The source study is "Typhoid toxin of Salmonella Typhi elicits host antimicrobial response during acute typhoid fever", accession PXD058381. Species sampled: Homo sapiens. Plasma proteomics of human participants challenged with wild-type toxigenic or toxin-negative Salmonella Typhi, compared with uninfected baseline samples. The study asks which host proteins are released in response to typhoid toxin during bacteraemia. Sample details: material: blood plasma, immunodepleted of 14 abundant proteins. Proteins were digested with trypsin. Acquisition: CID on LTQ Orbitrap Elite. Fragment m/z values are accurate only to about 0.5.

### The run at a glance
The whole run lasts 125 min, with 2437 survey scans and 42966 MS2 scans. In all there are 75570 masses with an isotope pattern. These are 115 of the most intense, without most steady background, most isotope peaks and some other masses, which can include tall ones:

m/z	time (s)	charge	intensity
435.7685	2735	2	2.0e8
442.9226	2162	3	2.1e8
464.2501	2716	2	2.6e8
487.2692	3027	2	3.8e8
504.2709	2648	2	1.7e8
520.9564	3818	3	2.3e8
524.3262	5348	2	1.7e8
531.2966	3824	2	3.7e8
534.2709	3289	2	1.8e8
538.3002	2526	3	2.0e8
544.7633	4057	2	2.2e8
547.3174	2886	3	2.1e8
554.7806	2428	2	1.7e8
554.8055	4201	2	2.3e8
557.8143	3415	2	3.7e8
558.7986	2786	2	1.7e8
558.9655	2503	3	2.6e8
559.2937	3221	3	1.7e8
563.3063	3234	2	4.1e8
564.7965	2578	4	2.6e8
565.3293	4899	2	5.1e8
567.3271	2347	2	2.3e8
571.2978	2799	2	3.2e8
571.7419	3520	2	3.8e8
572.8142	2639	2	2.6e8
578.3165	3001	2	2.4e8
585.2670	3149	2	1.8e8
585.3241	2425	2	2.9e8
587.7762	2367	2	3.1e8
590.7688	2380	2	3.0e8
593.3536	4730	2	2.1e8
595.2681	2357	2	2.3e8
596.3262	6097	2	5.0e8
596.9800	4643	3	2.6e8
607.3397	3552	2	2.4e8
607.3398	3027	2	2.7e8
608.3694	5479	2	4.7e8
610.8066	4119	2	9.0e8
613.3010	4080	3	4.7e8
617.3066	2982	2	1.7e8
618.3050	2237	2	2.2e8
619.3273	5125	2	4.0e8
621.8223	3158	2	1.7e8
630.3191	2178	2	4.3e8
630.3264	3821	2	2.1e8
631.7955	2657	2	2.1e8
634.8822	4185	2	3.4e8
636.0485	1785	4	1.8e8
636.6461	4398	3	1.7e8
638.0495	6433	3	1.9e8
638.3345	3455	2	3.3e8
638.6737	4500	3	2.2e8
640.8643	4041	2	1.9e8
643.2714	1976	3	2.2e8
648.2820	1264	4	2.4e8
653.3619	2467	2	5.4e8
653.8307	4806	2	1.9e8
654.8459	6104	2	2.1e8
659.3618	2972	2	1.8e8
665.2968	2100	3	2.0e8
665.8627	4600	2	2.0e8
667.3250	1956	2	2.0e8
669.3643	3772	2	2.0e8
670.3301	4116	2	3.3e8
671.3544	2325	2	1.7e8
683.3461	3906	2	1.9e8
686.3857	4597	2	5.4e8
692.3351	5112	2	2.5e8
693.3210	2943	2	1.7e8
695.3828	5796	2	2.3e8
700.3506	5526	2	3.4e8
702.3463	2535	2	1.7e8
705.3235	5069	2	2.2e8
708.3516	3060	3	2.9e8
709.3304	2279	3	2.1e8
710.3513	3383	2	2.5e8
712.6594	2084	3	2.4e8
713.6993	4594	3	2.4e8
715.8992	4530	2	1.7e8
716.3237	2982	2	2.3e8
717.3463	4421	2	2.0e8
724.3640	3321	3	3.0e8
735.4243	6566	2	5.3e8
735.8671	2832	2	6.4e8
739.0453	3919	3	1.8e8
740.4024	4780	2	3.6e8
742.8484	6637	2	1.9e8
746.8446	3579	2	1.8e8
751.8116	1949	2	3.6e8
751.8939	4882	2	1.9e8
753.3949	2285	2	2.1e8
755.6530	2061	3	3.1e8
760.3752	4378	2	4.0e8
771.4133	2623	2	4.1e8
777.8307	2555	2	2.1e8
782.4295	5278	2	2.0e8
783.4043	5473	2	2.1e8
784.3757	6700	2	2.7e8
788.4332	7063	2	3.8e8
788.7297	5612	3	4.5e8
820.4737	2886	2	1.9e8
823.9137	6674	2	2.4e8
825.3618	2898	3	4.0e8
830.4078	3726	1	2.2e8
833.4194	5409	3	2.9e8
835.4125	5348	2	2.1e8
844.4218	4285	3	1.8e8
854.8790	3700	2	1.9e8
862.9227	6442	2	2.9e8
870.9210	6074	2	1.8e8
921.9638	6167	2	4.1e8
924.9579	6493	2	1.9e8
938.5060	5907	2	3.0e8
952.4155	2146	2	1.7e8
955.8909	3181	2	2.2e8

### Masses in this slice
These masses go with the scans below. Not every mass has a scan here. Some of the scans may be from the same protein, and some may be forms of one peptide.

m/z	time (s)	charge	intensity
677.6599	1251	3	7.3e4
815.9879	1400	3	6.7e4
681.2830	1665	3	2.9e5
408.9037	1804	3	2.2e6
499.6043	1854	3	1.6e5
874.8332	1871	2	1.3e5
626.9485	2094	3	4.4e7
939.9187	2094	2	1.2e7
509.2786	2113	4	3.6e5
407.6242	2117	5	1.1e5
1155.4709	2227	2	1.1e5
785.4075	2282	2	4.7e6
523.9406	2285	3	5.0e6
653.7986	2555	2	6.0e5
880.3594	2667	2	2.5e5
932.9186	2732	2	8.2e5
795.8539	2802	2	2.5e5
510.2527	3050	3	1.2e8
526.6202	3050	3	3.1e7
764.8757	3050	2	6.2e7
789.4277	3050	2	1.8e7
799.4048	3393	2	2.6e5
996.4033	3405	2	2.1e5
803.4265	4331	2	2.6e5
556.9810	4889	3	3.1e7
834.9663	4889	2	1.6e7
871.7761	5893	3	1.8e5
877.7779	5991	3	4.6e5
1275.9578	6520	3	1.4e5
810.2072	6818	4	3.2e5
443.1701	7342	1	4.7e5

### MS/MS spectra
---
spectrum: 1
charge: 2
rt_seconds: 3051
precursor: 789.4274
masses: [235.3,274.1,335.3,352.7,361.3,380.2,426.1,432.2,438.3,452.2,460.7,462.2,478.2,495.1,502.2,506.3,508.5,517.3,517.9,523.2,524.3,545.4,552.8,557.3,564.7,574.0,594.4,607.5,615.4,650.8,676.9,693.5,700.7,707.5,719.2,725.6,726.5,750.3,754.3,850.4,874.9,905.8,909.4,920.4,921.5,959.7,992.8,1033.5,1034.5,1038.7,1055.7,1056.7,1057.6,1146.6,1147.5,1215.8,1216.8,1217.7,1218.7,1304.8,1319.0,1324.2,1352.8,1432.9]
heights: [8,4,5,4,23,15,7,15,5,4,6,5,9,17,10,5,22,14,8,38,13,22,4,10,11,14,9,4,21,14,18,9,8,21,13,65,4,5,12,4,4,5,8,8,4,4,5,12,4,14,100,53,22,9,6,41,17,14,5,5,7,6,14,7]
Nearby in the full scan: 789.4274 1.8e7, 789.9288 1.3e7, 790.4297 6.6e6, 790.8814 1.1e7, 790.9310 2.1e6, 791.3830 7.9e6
Explained peaks:
y10	1055.7
y13(2+)	725.6
y10 isotope	1056.7
y11	1215.8
b5	523.2
y3	361.3
y5	545.4
y12(2+)	676.9
y11 isotope	1216.8
y4	432.2
b10(2+)	517.3
y12	1352.8
b11(2+)	574.0
y10-NH3	1038.7
b12	1217.7
b5 isotope	524.3
b10	1033.5
b11	1146.6
b9	920.4
y13-NH3	1432.9
b9(2+)	460.7
b11 isotope	1147.5
a4	335.3
b12 isotope	1218.7
b9 isotope	921.5
b10 isotope	1034.5
ID: AGPHC[Carbamidomethyl]PTAQLIATLK
Assignment confidence: secure
Lower-ranked matches: nothing close
Protein: Platelet factor 4 (PF4, P02776) (or a close relative)

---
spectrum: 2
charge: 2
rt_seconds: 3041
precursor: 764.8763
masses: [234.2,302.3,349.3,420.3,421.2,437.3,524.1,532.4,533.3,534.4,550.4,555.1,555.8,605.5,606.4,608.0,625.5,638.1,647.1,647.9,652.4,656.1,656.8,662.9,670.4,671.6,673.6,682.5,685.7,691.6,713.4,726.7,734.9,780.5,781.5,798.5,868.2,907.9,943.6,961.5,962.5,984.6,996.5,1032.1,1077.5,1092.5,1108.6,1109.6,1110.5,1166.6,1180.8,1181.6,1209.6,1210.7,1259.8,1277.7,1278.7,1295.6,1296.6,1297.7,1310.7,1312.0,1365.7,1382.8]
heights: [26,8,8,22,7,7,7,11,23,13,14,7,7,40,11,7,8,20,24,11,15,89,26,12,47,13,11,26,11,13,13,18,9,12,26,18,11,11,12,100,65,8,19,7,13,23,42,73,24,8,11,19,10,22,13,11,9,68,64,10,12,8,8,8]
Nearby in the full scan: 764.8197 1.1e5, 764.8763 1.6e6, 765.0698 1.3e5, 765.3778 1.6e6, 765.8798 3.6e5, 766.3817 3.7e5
Explained peaks:
y8	961.5
y11(2+)	656.1
b9	1109.6
b11	1295.6
y8 isotope	962.5
b11 isotope	1296.6
y6	670.4
y9	1108.6
y10(2+)	605.5
y2	234.2
y7-NH3	781.5
b9 isotope	1110.5
b9-NH3	1092.5
y5	533.3
y4	420.3
b8	996.5
y7	798.5
y6-H2O	652.4
b5-H2O	550.4
b6-H2O	713.4
y12(2+)	691.6
y6 isotope	671.6
y11	1310.7
b11-H2O	1277.7
y10	1209.6
b12	1382.8
b12-NH3	1365.7
y3	349.3
b3-H2O	302.3
y9(2+)	555.1
ID: FATTFYQHLADSK
Assignment confidence: secure
Lower-ranked matches: nothing close
Protein: Antithrombin-III (SERPINC1, P01008)

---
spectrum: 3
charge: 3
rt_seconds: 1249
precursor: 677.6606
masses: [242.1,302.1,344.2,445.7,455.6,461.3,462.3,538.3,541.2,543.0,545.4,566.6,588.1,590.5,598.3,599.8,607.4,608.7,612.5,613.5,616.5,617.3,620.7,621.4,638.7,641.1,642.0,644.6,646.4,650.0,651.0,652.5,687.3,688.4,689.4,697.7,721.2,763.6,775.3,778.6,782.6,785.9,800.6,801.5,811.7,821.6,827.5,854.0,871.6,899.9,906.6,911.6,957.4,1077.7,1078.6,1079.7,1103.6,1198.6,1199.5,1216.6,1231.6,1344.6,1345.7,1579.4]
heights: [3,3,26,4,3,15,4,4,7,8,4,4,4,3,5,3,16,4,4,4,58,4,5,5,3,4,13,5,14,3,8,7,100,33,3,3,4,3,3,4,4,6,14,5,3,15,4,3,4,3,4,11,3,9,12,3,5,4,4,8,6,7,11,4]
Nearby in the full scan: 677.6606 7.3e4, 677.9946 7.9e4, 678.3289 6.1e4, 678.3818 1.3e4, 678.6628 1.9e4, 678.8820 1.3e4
Explained peaks:
y6	687.3
b11(2+)	616.5
y6 isotope	688.4
y6(2+)	344.2
y10(2+) or b11-H2O(2+)	607.4
b15(2+)	821.6
y4	461.3
a6	646.4
y7	800.6
y11-H2O(2+)	642.0
y11(2+)	651.0
y9(2+)	543.0
b12	1344.6
b11	1231.6
b14(2+)	785.9
b5	545.4
y7-H2O	782.6
b10(2+)	538.3
y4 isotope	462.3
y5	590.5
ID: KATEDEGSEQK[Formyl]IPEATNR
Assignment confidence: probable
Lower-ranked matches: nothing close
Protein: Antithrombin-III (SERPINC1, P01008)

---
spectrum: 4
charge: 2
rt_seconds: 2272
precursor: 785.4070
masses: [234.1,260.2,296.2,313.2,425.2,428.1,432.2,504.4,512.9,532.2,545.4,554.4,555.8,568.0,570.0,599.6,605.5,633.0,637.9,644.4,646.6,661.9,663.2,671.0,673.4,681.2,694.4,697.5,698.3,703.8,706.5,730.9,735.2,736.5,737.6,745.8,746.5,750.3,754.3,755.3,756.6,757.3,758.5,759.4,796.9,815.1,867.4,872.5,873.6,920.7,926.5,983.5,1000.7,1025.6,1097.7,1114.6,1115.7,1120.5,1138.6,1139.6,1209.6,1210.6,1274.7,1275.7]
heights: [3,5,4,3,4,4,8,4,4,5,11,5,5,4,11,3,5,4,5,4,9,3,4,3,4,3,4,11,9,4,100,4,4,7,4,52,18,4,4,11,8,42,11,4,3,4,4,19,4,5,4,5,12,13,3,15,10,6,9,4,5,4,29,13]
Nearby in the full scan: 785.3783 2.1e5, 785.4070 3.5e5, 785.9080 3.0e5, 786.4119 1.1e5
Explained peaks:
y12(2+)	706.5
y13(2+)	757.3
y11	1274.7
y8	872.5
y10	1114.6
b9	1025.6
y11 isotope	1275.7
y9	1000.7
y12-H2O(2+)	697.5
b10(2+)	570.0
y5	545.4
y10 isotope	1115.7
b10	1138.6
b6	698.3
y4	432.2
b10-H2O	1120.5
y11(2+)	637.9
b11	1209.6
y2	260.2
y8 isotope	873.6
b11 isotope	1210.6
y6	644.4
b3	296.2
b10 isotope	1139.6
b8	926.5
y10-NH3	1097.7
ID: GTHC[Carbamidomethyl]NQVEVIATLK
Assignment confidence: secure
Lower-ranked matches: nothing close
Protein: Platelet basic protein (PPBP, P02775)

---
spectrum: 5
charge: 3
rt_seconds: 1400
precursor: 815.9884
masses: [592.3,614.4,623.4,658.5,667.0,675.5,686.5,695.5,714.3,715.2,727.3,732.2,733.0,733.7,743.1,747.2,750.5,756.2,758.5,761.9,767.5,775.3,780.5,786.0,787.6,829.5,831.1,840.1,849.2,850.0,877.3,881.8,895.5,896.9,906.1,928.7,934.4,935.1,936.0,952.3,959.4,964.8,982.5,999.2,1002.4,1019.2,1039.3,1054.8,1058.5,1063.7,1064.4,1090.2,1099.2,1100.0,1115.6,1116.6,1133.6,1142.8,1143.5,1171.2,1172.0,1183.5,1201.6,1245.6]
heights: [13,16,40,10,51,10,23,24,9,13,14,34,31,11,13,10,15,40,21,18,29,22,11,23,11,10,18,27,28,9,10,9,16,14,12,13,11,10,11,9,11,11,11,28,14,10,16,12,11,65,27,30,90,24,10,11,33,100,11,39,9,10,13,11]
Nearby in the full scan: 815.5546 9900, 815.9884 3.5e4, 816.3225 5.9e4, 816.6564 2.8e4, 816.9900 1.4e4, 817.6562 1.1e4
Explained peaks:
b28(2+)	1142.8
b27(2+)	1099.2
b26(2+)	1063.7
b17(2+)	667.0
b16(2+)	623.4
b29(2+)	1171.2
b28-H2O(2+)	1133.6
b20(2+)	767.5
b25(2+)	999.2
b21(2+)	849.2
b18(2+)	695.5
y9	750.5
b13	1002.4
y14	1201.6
b23(2+)	906.1
b24(2+)	934.4
b16	1245.6
b22(2+)	877.3
y14-H2O	1183.5
ID: GGSGGSHGGGSGFGGESGGSYGGGEEASGS
Assignment confidence: secure
Lower-ranked matches: nothing close
Protein: Keratin, type I cytoskeletal 9 (KRT9, P35527) (or a close relative), a common contaminant

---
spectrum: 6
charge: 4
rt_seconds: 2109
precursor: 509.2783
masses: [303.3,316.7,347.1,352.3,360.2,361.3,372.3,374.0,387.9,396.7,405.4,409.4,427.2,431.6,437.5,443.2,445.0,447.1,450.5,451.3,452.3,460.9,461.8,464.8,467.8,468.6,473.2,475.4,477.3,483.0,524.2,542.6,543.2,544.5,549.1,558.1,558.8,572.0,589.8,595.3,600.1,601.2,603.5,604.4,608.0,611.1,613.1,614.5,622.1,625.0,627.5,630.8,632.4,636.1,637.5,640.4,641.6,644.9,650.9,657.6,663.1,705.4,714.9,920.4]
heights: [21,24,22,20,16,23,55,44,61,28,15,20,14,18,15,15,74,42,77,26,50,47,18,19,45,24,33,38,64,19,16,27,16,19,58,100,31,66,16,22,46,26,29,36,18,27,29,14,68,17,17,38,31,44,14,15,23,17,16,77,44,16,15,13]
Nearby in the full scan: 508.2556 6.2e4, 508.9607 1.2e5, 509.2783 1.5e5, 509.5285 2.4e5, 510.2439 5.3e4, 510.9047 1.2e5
Explained peaks:
y10(2+)	558.1
y12(2+)	657.6
y11(2+)	622.1
b9(2+)	460.9
y17(3+)	636.1
y4	475.4
y5	603.5
b8(2+)	396.7
b7(2+)	361.3
y2	303.3
y3	360.2
b9	920.4
ID: AGPHC[Carbamidomethyl]PTAQLIATLKN[Deamidated]GRK
Assignment confidence: secure
Lower-ranked matches: nothing close
Protein: Platelet factor 4 (PF4, P02776) (or a close relative)

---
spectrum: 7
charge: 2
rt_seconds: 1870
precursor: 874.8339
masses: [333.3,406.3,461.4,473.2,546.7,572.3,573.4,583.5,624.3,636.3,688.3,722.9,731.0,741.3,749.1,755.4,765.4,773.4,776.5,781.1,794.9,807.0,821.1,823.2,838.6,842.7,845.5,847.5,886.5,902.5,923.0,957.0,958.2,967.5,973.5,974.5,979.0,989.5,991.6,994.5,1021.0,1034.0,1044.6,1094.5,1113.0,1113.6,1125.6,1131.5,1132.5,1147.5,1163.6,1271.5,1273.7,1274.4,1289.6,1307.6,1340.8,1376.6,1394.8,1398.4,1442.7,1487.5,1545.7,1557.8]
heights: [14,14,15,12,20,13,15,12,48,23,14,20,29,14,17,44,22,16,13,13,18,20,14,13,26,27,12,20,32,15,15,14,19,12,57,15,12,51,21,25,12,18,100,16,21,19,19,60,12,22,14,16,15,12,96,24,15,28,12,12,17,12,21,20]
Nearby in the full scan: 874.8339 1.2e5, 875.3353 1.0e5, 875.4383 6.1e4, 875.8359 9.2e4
Explained peaks:
y11-H2O	1289.6
y8	989.5
y5	624.3
y6	755.4
y12-H2O	1376.6
b10	994.5
y11	1307.6
y10	1147.5
b9	847.5
y7	902.5
y4	461.4
y3	333.3
y12	1394.8
ID: AD[Dehydrated]GESC[Carbamidomethyl]SASM[Oxidation]MYQEGK
Assignment confidence: outside chance
Lower-ranked matches: ADGES[Dehydrated]C[Carbamidomethyl]SASM[Oxidation]MYQEGK (outside chance); ADGE[Dehydrated]SC[Carbamidomethyl]SASM[Oxidation]MYQEGK (outside chance)
Protein: Antithrombin-III (SERPINC1, P01008)

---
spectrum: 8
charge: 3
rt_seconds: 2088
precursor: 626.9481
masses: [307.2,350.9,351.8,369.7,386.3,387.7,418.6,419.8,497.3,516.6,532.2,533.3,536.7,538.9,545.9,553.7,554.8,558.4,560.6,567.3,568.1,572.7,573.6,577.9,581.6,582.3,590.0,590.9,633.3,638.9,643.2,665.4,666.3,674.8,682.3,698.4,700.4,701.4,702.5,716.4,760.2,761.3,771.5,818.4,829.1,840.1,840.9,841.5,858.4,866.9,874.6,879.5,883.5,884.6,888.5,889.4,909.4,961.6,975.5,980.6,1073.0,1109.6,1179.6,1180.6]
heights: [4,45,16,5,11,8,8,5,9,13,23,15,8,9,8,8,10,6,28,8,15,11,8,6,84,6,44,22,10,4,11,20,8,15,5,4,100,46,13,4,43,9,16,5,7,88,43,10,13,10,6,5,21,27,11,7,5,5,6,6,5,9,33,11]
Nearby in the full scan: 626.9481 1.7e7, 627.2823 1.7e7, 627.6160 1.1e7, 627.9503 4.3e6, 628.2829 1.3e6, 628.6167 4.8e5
Explained peaks:
y6	700.4
y14(2+)	840.1
y6 isotope	701.4
y6(2+)	350.9
y13(2+)	760.2
b10	1179.6
y14(3+)	560.6
y4	532.2
y15(2+)	883.5
b12-H2O(2+)	665.4
y7	771.5
b12(2+)	674.8
b10 isotope	1180.6
y7(2+)	386.3
b15(2+)	866.9
b9(2+)	554.8
b9-H2O(2+)	545.9
y15-H2O(2+)	874.6
y6-H2O	682.3
y2	307.2
y12(2+)	716.4
b11(2+)	638.9
b6	698.4
ID: LSC[Carbamidomethyl]SYSHWSAPAPQC[Carbamidomethyl]K
Assignment confidence: secure
Lower-ranked matches: nothing close
Protein: C4b-binding protein alpha chain (C4BPA, P04003)

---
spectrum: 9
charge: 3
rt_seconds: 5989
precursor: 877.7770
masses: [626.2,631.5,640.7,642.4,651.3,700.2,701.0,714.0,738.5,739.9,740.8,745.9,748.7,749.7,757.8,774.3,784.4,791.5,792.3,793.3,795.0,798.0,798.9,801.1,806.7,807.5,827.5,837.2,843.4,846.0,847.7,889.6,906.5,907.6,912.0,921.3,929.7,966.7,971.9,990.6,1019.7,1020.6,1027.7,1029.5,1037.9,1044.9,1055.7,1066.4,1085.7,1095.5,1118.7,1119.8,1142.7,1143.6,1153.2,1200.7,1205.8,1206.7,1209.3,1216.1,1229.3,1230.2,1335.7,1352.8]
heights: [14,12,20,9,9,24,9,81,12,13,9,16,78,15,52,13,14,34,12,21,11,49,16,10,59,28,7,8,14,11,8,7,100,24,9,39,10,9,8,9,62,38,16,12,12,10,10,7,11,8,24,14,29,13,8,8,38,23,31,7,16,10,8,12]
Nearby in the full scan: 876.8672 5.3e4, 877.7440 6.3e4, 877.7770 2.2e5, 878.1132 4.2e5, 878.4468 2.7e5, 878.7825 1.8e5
Explained peaks:
y7	906.5
b12(2+)	714.0
b13-H2O(2+)	748.7
y8	1019.7
y20(3+) or b14(2+)	806.7
b13(2+)	757.8
b14-H2O(2+)	798.0
b16(2+)	921.3
y8 isotope	1020.6
y10	1205.8
y6	791.5
y20(2+)	1209.3
b10	1142.7
y7 isotope	907.6
y9	1118.7
y10 isotope	1206.7
b11(2+)	640.7
b21(2+)	1229.3
b9	1027.7
y9 isotope	1119.8
b10 isotope	1143.6
b11-H2O(2+)	631.5
y11	1352.8
y6 isotope	792.3
y17(2+)	1037.9
y18(2+)	1095.5
y11-NH3	1335.7
b7	827.5
y7-NH3	889.6
ID: TILDDLRAEDHFSVIDFNQNIR
Assignment confidence: secure
Lower-ranked matches: nothing close
Protein: Inter-alpha-trypsin inhibitor heavy chain H2 (ITIH2, P19823)

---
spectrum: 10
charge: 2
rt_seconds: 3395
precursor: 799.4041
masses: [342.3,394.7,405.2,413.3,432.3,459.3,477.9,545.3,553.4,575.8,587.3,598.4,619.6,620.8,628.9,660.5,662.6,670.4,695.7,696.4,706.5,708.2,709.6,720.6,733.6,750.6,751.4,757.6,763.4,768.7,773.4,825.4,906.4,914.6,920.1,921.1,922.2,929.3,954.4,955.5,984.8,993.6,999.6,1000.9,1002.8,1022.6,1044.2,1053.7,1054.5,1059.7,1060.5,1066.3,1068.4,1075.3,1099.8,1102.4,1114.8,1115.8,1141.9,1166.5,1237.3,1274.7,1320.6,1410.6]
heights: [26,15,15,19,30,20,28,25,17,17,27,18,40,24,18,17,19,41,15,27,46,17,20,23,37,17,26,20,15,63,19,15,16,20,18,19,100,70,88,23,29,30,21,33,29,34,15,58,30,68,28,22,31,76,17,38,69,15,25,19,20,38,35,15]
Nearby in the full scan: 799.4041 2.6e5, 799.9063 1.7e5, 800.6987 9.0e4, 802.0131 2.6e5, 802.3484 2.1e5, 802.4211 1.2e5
Compared with scan 4, this peptide measures about 27.99 Da heavier. The peaks in common include that scan's y4, y5, y9, y10, y11 and y12(2+). Moved by the same mass: that scan's b8 to 954.4, b9 to 1053.7, b10 to 1166.5.
Explained peaks:
b8	954.4
y10	1114.8
b9	1053.7
y12(2+)	706.5
b11(2+)	619.6
y11	1274.7
b12-H2O	1320.6
y9	1000.9
y4	432.3
b8(2+)	477.9
y5	545.3
b8 isotope	955.5
b10	1166.5
y7	773.4
b5	598.4
b6-H2O	708.2
y10 isotope	1115.8
b7	825.4
ID: [Formyl]-GTHC[Carbamidomethyl]NQVEVIATLK
Assignment confidence: favoured
Lower-ranked matches: GT[Formyl]HC[Carbamidomethyl]NQVEVIATLK (outside chance)
Protein: Platelet basic protein (PPBP, P02775)

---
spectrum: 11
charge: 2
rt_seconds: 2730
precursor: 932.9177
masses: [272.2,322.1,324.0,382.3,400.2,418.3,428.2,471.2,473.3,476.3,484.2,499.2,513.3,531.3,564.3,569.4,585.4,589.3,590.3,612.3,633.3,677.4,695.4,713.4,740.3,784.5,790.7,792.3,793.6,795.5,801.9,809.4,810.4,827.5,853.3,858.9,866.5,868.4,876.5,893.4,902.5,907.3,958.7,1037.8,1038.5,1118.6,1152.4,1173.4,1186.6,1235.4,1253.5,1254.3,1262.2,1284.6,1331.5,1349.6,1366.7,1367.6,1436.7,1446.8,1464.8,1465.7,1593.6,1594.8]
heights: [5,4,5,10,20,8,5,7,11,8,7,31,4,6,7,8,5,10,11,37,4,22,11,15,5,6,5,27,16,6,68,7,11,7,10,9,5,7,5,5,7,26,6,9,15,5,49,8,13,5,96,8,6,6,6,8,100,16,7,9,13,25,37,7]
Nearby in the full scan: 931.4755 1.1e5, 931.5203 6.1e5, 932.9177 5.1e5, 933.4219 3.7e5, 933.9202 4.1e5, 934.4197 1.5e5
Explained peaks:
y11	1366.7
y10	1253.5
y13(2+)	801.9
y9	1152.4
b5	612.3
b13	1593.6
b4	499.2
y7	907.3
y12	1465.7
b3	400.2
y11 isotope	1367.6
b6	713.4
y8	1038.5
b10	1186.6
b12	1464.8
b7-NH3	810.4
b6-H2O	695.4
b3-H2O	382.3
b12-H2O	1446.8
y11-NH3	1349.6
b7-H2O	809.4
a4	471.2
b7	827.5
a12	1436.7
y4	564.3
b11-NH3	1284.6
y10-H2O	1235.4
y2	272.2
ID: FDHVITNMNNN[Deamidated]YEPR
Assignment confidence: uncertain
Lower-ranked matches: FDHVITNMN[Deamidated]NNYEPR (outside chance)
Protein: Complement C1q subcomponent subunit B (C1QB, P02746)

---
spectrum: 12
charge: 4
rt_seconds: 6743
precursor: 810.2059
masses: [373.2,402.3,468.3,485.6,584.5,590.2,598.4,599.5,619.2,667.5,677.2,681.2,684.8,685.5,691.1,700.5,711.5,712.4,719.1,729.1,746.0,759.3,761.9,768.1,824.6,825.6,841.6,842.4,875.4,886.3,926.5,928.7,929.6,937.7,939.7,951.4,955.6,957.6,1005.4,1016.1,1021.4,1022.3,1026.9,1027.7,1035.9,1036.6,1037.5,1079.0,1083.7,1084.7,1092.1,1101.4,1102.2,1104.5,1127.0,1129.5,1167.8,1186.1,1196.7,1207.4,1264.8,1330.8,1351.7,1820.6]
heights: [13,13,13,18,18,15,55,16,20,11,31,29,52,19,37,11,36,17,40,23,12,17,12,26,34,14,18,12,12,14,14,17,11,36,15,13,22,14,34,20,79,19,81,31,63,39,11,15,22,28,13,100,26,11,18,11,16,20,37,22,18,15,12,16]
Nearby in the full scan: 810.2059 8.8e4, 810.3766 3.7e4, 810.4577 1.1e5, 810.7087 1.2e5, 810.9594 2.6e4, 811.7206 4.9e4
Explained peaks:
b20(2+)	1101.4
y18(2+)	1021.4
b19(2+)	1035.9
y5	598.4
y19(3+)	719.1
b11	1196.7
b19(3+)	691.1
y6	711.5
y8	937.7
y7	824.6
y18(3+)	681.2
b22(2+)	1207.4
b10	1083.7
b8	841.6
y10(2+)	584.5
b17(2+)	928.7
y6 isotope	712.4
y5 isotope	599.5
y10	1167.8
y7 isotope	825.6
y3	373.2
y23(3+)	875.4
ID: RVAEGTQVLELPFKGDDITMVLILPKPEK selected as M+1
Assignment confidence: probable
Lower-ranked matches: nothing close
Protein: Antithrombin-III (SERPINC1, P01008)

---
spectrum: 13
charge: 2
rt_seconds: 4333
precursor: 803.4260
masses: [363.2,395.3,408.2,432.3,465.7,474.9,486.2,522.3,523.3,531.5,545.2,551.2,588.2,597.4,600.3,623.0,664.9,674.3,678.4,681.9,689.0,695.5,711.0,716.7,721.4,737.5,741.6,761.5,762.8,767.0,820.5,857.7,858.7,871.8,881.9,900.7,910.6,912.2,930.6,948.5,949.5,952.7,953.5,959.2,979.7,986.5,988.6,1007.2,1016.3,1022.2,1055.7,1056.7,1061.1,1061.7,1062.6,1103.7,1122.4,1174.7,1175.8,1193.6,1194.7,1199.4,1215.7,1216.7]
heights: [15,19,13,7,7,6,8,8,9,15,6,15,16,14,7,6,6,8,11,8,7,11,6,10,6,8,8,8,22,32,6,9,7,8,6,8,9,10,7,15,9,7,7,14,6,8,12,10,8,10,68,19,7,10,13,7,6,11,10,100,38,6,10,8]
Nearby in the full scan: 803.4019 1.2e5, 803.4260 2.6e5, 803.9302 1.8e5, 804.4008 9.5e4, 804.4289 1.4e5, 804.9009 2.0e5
Relative to scan 1, this peptide measures about 28.00 Da heavier. Recurring here: that scan's y4, y10 and y11. Shifted by that mass, divided by the ion's charge: scan 1's b5 to 551.2, b9 to 948.5, b10(2+) to 531.5, b11 to 1174.7.
Explained peaks:
y10	1055.7
y10 isotope	1056.7
b10(2+)	531.5
b9	948.5
a4	363.2
b5	551.2
b11	1174.7
b11 isotope	1175.8
y11	1215.7
b9 isotope	949.5
y8	857.7
a5	523.3
y11 isotope	1216.7
y4	432.3
b8	820.5
ID: [Formyl]-AGPHC[Carbamidomethyl]PTAQLIATLK
Assignment confidence: favoured
Lower-ranked matches: nothing close
Protein: Platelet factor 4 (PF4, P02776) (or a close relative), if the peptide is right

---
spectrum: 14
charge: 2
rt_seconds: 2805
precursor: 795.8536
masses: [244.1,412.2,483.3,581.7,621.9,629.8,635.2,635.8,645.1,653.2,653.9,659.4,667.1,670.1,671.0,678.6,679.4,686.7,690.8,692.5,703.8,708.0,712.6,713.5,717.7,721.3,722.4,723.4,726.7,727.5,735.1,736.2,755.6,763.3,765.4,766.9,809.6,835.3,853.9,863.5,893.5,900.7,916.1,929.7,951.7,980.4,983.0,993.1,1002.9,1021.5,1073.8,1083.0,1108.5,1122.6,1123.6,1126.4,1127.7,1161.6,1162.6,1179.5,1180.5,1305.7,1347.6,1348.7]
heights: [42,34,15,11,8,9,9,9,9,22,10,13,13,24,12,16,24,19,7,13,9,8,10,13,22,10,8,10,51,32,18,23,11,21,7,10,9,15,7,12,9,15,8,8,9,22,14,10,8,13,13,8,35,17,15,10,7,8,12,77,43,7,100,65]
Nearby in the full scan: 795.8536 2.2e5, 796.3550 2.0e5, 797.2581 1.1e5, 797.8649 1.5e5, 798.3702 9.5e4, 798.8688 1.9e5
Relative to scan 8, the neutral mass is about 288.13 Da lighter. Recurring here: scan 8's b10. Moved by the same mass: that scan's y4 to 244.1 (y2 here), y6 to 412.2 (y4 here), y7 to 483.3 (y5 here).
Explained peaks:
b12	1347.6
b10	1179.5
b12 isotope	1348.7
b10 isotope	1180.5
y2	244.1
b9	1108.5
y4	412.2
y9	980.4
b7	835.3
y5	483.3
b8	1021.5
y8	893.5
b10-H2O	1161.6
ID: LSC[Carbamidomethyl]SYSHWSAPAPQ
Assignment confidence: secure
Lower-ranked matches: nothing close
Protein: C4b-binding protein alpha chain (C4BPA, P04003)

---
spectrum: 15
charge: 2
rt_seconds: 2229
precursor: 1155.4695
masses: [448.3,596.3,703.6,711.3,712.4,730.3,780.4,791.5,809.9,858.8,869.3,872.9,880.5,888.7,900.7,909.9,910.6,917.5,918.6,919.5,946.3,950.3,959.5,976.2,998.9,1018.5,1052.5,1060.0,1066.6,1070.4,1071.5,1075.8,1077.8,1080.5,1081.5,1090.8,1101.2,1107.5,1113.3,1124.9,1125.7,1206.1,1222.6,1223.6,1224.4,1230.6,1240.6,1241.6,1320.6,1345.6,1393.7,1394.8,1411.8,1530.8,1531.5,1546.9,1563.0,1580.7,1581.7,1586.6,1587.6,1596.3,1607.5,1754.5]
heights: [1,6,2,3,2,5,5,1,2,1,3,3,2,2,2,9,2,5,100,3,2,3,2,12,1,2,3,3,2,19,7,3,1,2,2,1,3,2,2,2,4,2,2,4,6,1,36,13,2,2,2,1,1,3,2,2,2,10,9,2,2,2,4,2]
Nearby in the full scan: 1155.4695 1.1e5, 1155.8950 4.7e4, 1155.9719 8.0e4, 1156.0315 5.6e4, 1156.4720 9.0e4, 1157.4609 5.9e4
Explained peaks:
y15(2+)	918.6
y10	1240.6
b9	1070.4
y10 isotope	1241.6
y16(2+)	976.2
y13	1580.7
y15-H2O(2+) or y15-NH3(2+)	909.9
y13 isotope	1581.7
b9 isotope	1071.5
y8	917.5
y7	780.4
b6	730.3
y10-NH3	1223.6
b12	1530.8
b9-H2O	1052.5
ID: C[Pyro-carbamidomethyl]TDDVRPQDC[Carbamidomethyl]YHGAGEQYR
Assignment confidence: favoured
Lower-ranked matches: nothing close
Protein: Hepatocyte growth factor-like protein (MST1, P26927) (or a close relative), if the peptide is right

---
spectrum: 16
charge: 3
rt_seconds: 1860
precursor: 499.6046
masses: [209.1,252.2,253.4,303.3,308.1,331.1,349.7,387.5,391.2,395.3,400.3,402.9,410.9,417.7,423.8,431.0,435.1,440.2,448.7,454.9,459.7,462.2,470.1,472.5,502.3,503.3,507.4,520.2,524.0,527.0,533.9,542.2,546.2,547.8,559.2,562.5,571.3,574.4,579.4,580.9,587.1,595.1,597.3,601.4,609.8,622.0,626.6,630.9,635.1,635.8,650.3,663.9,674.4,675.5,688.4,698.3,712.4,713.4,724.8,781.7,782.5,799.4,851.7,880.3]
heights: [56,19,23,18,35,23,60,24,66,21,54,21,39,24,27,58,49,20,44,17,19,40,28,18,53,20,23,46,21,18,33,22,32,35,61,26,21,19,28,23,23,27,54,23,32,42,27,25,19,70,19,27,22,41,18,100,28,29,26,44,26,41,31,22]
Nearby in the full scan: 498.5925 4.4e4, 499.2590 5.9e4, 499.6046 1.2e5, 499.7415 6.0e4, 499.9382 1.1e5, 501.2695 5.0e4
Explained peaks:
b6	698.3
b6(2+)	349.7
b2	209.1
y7(2+)	400.3
y4	502.3
b8(2+)	448.7
y7	799.4
b3	308.1
b10(2+)	533.9
y12(2+)	713.4
y5	601.4
b5	542.2
b4	395.3
y4 isotope	503.3
ID: AHVSFK[Formyl]PTVAQQR
Assignment confidence: favoured
Lower-ranked matches: AHVS[Formyl]FKPTVAQQR (outside chance)
Protein: Inter-alpha-trypsin inhibitor heavy chain H2 (ITIH2, P19823)

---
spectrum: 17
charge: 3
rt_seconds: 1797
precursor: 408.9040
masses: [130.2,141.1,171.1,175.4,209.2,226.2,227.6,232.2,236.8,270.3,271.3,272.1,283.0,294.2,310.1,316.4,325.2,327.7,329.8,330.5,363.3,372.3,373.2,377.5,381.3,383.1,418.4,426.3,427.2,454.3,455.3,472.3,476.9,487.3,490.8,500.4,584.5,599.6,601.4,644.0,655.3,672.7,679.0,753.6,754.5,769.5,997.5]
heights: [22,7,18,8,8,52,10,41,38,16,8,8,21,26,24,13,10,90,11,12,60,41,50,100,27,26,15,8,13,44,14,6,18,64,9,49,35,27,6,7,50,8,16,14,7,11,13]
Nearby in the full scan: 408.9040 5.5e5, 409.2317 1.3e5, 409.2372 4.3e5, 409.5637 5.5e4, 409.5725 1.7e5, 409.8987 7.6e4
Explained peaks:
y7(2+) or b8(2+)	377.5
b5-H2O or y4-H2O	454.3
y4(2+) or b5(2+)	236.8
y7 or b8	753.6
ID: SPSLSLAPLSPR
Assignment confidence: favoured
Lower-ranked matches: nothing close
Protein: Connector enhancer of kinase suppressor of ras 1 (CNKSR1, Q969H4), if the peptide is right

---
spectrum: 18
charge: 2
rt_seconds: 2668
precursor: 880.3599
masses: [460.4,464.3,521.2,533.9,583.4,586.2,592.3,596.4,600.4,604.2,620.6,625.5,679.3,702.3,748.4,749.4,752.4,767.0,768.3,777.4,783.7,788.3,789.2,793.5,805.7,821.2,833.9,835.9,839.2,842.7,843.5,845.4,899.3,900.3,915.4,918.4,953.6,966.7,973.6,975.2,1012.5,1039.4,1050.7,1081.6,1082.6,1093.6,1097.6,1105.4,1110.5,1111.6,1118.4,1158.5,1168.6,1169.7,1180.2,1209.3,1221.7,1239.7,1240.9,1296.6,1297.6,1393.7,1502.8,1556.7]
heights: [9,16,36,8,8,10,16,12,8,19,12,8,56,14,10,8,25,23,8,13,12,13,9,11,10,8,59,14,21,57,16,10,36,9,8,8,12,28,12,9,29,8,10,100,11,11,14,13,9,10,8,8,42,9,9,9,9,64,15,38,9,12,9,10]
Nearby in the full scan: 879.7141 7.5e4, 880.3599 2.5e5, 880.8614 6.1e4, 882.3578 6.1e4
Explained peaks:
b9	1081.6
b11	1239.7
y7	679.3
b10	1168.6
b12	1296.6
y5	521.2
y9	899.3
y10	1012.5
y4	464.3
y6	592.3
b11 isotope	1240.9
b13	1393.7
b9 isotope	1082.6
b6	748.4
b12 isotope	1297.6
b11-H2O	1221.7
b4	460.4
y14	1502.8
y9 isotope	900.3
b10 isotope	1169.7
b8	918.4
ID: KEDSC[Carbamidomethyl]QLGYSAGPC[Carbamidomethyl]MG
Assignment confidence: secure
Lower-ranked matches: nothing close
Protein: Protein AMBP (AMBP, P02760)

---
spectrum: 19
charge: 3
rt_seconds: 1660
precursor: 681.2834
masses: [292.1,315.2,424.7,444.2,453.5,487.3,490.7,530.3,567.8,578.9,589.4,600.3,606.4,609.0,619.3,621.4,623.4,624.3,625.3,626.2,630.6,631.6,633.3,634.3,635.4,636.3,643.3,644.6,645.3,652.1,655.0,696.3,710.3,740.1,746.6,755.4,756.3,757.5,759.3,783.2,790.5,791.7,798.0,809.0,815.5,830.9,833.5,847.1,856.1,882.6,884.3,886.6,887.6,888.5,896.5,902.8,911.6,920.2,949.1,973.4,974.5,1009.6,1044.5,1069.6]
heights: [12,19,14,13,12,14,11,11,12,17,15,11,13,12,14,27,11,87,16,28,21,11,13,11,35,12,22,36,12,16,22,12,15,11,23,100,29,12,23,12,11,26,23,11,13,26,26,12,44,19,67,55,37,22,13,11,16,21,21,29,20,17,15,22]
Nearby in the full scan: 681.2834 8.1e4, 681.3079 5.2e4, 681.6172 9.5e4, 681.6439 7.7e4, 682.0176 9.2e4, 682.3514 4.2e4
Explained peaks:
y6	755.4
y5	624.3
y7	886.6
y7 isotope	887.6
b12(2+)	644.6
b12-H2O(2+)	635.4
y8	973.4
y6 isotope	756.3
b10	1069.6
b16(2+)	920.2
y8 isotope	974.5
y3-H2O	315.2
b11(2+)	578.9
y5 isotope	625.3
y9	1044.5
y5-H2O	606.4
b2	292.1
ID: YKADGESC[Carbamidomethyl]SASMMYQEGK
Assignment confidence: secure
Lower-ranked matches: nothing close
Protein: Antithrombin-III (SERPINC1, P01008)

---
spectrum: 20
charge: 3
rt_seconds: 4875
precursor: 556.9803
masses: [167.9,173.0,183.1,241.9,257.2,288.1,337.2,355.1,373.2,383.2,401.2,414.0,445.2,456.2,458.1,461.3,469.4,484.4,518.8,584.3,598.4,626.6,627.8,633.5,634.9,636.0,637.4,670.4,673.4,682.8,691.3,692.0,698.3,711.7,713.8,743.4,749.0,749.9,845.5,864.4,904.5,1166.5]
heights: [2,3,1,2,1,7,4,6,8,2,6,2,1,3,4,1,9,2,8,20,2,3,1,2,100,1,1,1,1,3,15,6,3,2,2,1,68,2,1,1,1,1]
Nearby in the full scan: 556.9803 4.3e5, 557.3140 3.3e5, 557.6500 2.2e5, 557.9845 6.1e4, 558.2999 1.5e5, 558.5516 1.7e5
Explained peaks:
y11(2+)	634.9
y13(2+)	749.0
y10(2+)	584.3
y12(2+)	691.3
y8(2+)	469.4
y3	373.2
y9(2+)	518.8
b3	288.1
b4	401.2
y3-H2O	355.1
b2	173.0
y5	598.4
ID: GDDITMVLILPKPEK
Assignment confidence: secure
Lower-ranked matches: nothing close
Protein: Antithrombin-III (SERPINC1, P01008)

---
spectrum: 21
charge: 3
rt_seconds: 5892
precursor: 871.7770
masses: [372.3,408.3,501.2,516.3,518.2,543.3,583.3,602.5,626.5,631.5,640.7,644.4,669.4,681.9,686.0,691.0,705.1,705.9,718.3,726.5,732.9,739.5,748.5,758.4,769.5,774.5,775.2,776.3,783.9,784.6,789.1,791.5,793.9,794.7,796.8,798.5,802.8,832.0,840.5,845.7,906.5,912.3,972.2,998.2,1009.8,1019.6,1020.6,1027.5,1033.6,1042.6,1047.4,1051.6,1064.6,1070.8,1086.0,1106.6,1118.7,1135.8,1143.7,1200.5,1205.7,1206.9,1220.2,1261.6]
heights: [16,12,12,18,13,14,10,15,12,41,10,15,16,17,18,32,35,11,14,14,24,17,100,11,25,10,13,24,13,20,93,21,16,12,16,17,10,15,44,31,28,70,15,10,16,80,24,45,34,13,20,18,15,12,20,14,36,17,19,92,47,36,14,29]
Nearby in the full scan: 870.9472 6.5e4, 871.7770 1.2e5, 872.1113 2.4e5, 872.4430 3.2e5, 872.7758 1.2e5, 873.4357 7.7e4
Against scan 9, this peptide measures about 18.00 Da lighter. Recurring here: scan 9's b9, y6, y7, y8, y9 and y10. Shifted by that mass, divided by the ion's charge: scan 9's b11(2+) to 631.5, b12(2+) to 705.1, b13(2+) to 748.5, b16(2+) to 912.3, b21(2+) to 1220.2.
Explained peaks:
b13(2+)	748.5
b14-H2O(2+)	789.1
y20(2+)	1200.5
y8	1019.6
b16(2+)	912.3
y10	1205.7
b9	1027.5
b11(2+)	631.5
y9	1118.7
y10 isotope	1206.9
b12(2+)	705.1
b18-H2O(2+)	1033.6
b15-H2O(2+)	845.7
b11	1261.6
y7	906.5
y8 isotope	1020.6
y6	791.5
y18(2+)	1086.0
y19(2+)	1143.7
b13-H2O(2+)	739.5
y13(2+)	793.9
y16(2+)	972.2
y5	644.4
b19(2+) or b10-H2O	1106.6
b21(2+)	1220.2
b18(2+)	1042.6
y5-H2O	626.5
y6-NH3	774.5
ID: TILDDLRAED[Dehydrated]HFSVIDFNQNIR
Assignment confidence: favoured
Lower-ranked matches: TILDDLRAE[Dehydrated]DHFSVIDFNQNIR (outside chance); TILDD[Dehydrated]LRAEDHFSVIDFNQNIR (outside chance)
Protein: Inter-alpha-trypsin inhibitor heavy chain H2 (ITIH2, P19823)

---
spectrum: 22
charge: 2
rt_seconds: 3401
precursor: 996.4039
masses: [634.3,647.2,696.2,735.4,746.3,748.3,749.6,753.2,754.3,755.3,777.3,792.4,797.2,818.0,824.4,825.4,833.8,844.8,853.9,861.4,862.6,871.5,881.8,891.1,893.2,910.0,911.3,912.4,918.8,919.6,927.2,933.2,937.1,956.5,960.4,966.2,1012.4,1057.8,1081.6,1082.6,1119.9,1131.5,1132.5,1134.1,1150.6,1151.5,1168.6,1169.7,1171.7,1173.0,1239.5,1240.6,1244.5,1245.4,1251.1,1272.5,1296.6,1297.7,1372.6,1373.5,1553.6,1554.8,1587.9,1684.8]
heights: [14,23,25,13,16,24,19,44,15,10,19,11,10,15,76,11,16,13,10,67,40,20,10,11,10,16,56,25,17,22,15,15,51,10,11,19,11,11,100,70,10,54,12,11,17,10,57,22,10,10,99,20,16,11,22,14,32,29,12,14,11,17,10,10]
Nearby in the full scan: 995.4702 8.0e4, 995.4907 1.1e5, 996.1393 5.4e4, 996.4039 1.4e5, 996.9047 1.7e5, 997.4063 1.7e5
Against scan 18, this peptide measures about 232.09 Da heavier. Shared peaks include that scan's b6, b9, b10, b11 and b12. Moved by the same mass: that scan's y4 to 696.2 (y6 here), y5 to 753.2 (y7 here), y6 to 824.4 (y8 here), y7 to 911.3 (y9 here), y9 to 1131.5 (y11 here).
Explained peaks:
b9	1081.6
b11	1239.5
y8	824.4
b9 isotope	1082.6
b7	861.4
b10	1168.6
y9	911.3
y11	1131.5
b17(2+)	937.1
y7	753.2
b7 isotope	862.6
b12	1296.6
b12 isotope	1297.7
y9 isotope	912.4
y6	696.2
b6	748.3
b10 isotope	1169.7
b11 isotope	1240.6
b10-H2O	1150.6
y12	1244.5
y7 isotope	754.3
y13	1372.6
y11 isotope	1132.5
y12 isotope	1245.4
y8 isotope	825.4
b14	1553.6
b15	1684.8
ID: KEDSC[Carbamidomethyl]QLGYSAGPC[Carbamidomethyl]MGMT
Assignment confidence: secure
Lower-ranked matches: nothing close
Protein: Protein AMBP (AMBP, P02760)

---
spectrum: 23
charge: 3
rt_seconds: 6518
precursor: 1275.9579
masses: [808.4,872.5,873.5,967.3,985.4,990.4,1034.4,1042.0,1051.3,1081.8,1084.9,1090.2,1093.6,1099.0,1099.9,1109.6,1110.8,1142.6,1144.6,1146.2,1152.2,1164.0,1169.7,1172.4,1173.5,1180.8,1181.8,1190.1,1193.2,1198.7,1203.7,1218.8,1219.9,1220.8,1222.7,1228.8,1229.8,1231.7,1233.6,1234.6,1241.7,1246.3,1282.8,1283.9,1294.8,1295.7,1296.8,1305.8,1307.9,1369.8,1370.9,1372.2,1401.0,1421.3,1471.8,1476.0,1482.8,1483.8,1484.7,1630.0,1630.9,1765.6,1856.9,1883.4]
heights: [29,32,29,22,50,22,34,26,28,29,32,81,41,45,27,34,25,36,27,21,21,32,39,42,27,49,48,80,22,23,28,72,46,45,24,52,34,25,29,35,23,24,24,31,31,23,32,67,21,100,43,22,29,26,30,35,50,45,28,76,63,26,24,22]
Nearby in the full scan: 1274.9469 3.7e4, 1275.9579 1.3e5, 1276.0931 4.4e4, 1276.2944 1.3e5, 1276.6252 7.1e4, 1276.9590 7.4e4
Explained peaks:
y13	1369.8
y15	1630.0
y15 isotope	1630.9
b21(2+)	1228.8
y14	1482.8
b10	1180.8
b19(2+)	1099.0
y13 isotope	1370.9
b20(2+)	1172.4
y31(3+)	1169.7
b9	1109.6
y8	872.5
b31(3+)	1144.6
b18(2+)	1042.0
y12	1282.8
y17	1856.9
ID: FATTFYQHLADSKNDNDNIFLSPLSISTAFAM[Oxidation]TK selected as M+1
Assignment confidence: favoured
Lower-ranked matches: FATTFYQHLADSKN[Deamidated]DNDNIFLSPLSISTAFAM[Oxidation]TK (outside chance); FATTFYQHLADSKNDN[Deamidated]DNIFLSPLSISTAFAM[Oxidation]TK (outside chance)
Protein: Antithrombin-III (SERPINC1, P01008)

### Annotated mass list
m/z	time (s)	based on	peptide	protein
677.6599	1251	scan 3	KATEDEGSEQK[Formyl]IPEATNR	SERPINC1
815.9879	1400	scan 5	GGSGGSHGGGSGFGGESGGSYGGGEEASGS	KRT9 (or a close relative), a contaminant
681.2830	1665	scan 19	YKADGESC[Carbamidomethyl]SASMMYQEGK	SERPINC1
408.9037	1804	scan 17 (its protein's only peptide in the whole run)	SPSLSLAPLSPR (uncertain)	CNKSR1, if the peptide is right (rests on one peptide)
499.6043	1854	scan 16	AHVSFK[Formyl]PTVAQQR (site uncertain)	ITIH2
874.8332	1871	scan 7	AD[Dehydrated]GESC[Carbamidomethyl]SASM[Oxidation]MYQEGK (site uncertain)	SERPINC1
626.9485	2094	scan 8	LSC[Carbamidomethyl]SYSHWSAPAPQC[Carbamidomethyl]K	C4BPA
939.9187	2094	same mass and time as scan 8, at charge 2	LSC[Carbamidomethyl]SYSHWSAPAPQC[Carbamidomethyl]K	C4BPA
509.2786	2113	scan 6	AGPHC[Carbamidomethyl]PTAQLIATLKN[Deamidated]GRK	PF4 (or a close relative)
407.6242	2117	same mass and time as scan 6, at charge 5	AGPHC[Carbamidomethyl]PTAQLIATLKN[Deamidated]GRK	PF4 (or a close relative)
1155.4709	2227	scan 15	C[Pyro-carbamidomethyl]TDDVRPQDC[Carbamidomethyl]YHGAGEQYR (uncertain)	MST1 (or a close relative), if the peptide is right
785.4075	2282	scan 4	GTHC[Carbamidomethyl]NQVEVIATLK	PPBP
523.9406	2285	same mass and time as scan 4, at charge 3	GTHC[Carbamidomethyl]NQVEVIATLK	PPBP
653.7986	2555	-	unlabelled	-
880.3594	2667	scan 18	KEDSC[Carbamidomethyl]QLGYSAGPC[Carbamidomethyl]MG	AMBP
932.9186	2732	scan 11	FDHVITNMNNN[Deamidated]YEPR (site uncertain)	C1QB
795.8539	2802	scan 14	LSC[Carbamidomethyl]SYSHWSAPAPQ	C4BPA
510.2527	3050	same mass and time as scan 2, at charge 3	FATTFYQHLADSK	SERPINC1
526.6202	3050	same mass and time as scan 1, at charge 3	AGPHC[Carbamidomethyl]PTAQLIATLK	PF4 (or a close relative)
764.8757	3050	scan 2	FATTFYQHLADSK	SERPINC1
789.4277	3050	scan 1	AGPHC[Carbamidomethyl]PTAQLIATLK	PF4 (or a close relative)
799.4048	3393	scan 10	[Formyl]-GTHC[Carbamidomethyl]NQVEVIATLK (site uncertain)	PPBP
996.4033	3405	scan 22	KEDSC[Carbamidomethyl]QLGYSAGPC[Carbamidomethyl]MGMT	AMBP
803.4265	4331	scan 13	[Formyl]-AGPHC[Carbamidomethyl]PTAQLIATLK (uncertain)	PF4 (or a close relative), if the peptide is right
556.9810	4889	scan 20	GDDITMVLILPKPEK	SERPINC1
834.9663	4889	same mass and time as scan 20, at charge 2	GDDITMVLILPKPEK	SERPINC1
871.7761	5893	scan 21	TILDDLRAED[Dehydrated]HFSVIDFNQNIR (site uncertain)	ITIH2
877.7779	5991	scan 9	TILDDLRAEDHFSVIDFNQNIR	ITIH2
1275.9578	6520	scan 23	FATTFYQHLADSKNDNDNIFLSPLSISTAFAM[Oxidation]TK selected as M+1 (modification uncertain)	SERPINC1
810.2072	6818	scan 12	RVAEGTQVLELPFKGDDITMVLILPKPEK selected as M+1	SERPINC1
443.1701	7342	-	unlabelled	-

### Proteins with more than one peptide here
- Scans 1 and 6: 2 peptides of Platelet factor 4 (PF4, P02776). These scans cover residues 63-81 of its 101 residues. Each could also come from a close relative. Scan 13 may belong here too.
- Scans 2, 3, 7, 12, 19, 20 and 23: 7 peptides of Antithrombin-III (SERPINC1, P01008). These scans cover residues 61-78, 90-123, 272-289 and 294-322 of its 464 residues.
- Scans 8 and 14: 2 peptides of C4b-binding protein alpha chain (C4BPA, P04003). These scans cover residues 466-481 of its 597 residues.
- Scans 9, 16 and 21: 2 peptides of Inter-alpha-trypsin inhibitor heavy chain H2 (ITIH2, P19823). These scans cover residues 247-259 and 335-356 of its 946 residues.
- Scans 18 and 22: 2 peptides of Protein AMBP (AMBP, P02760). These scans cover residues 227-244 of its 352 residues.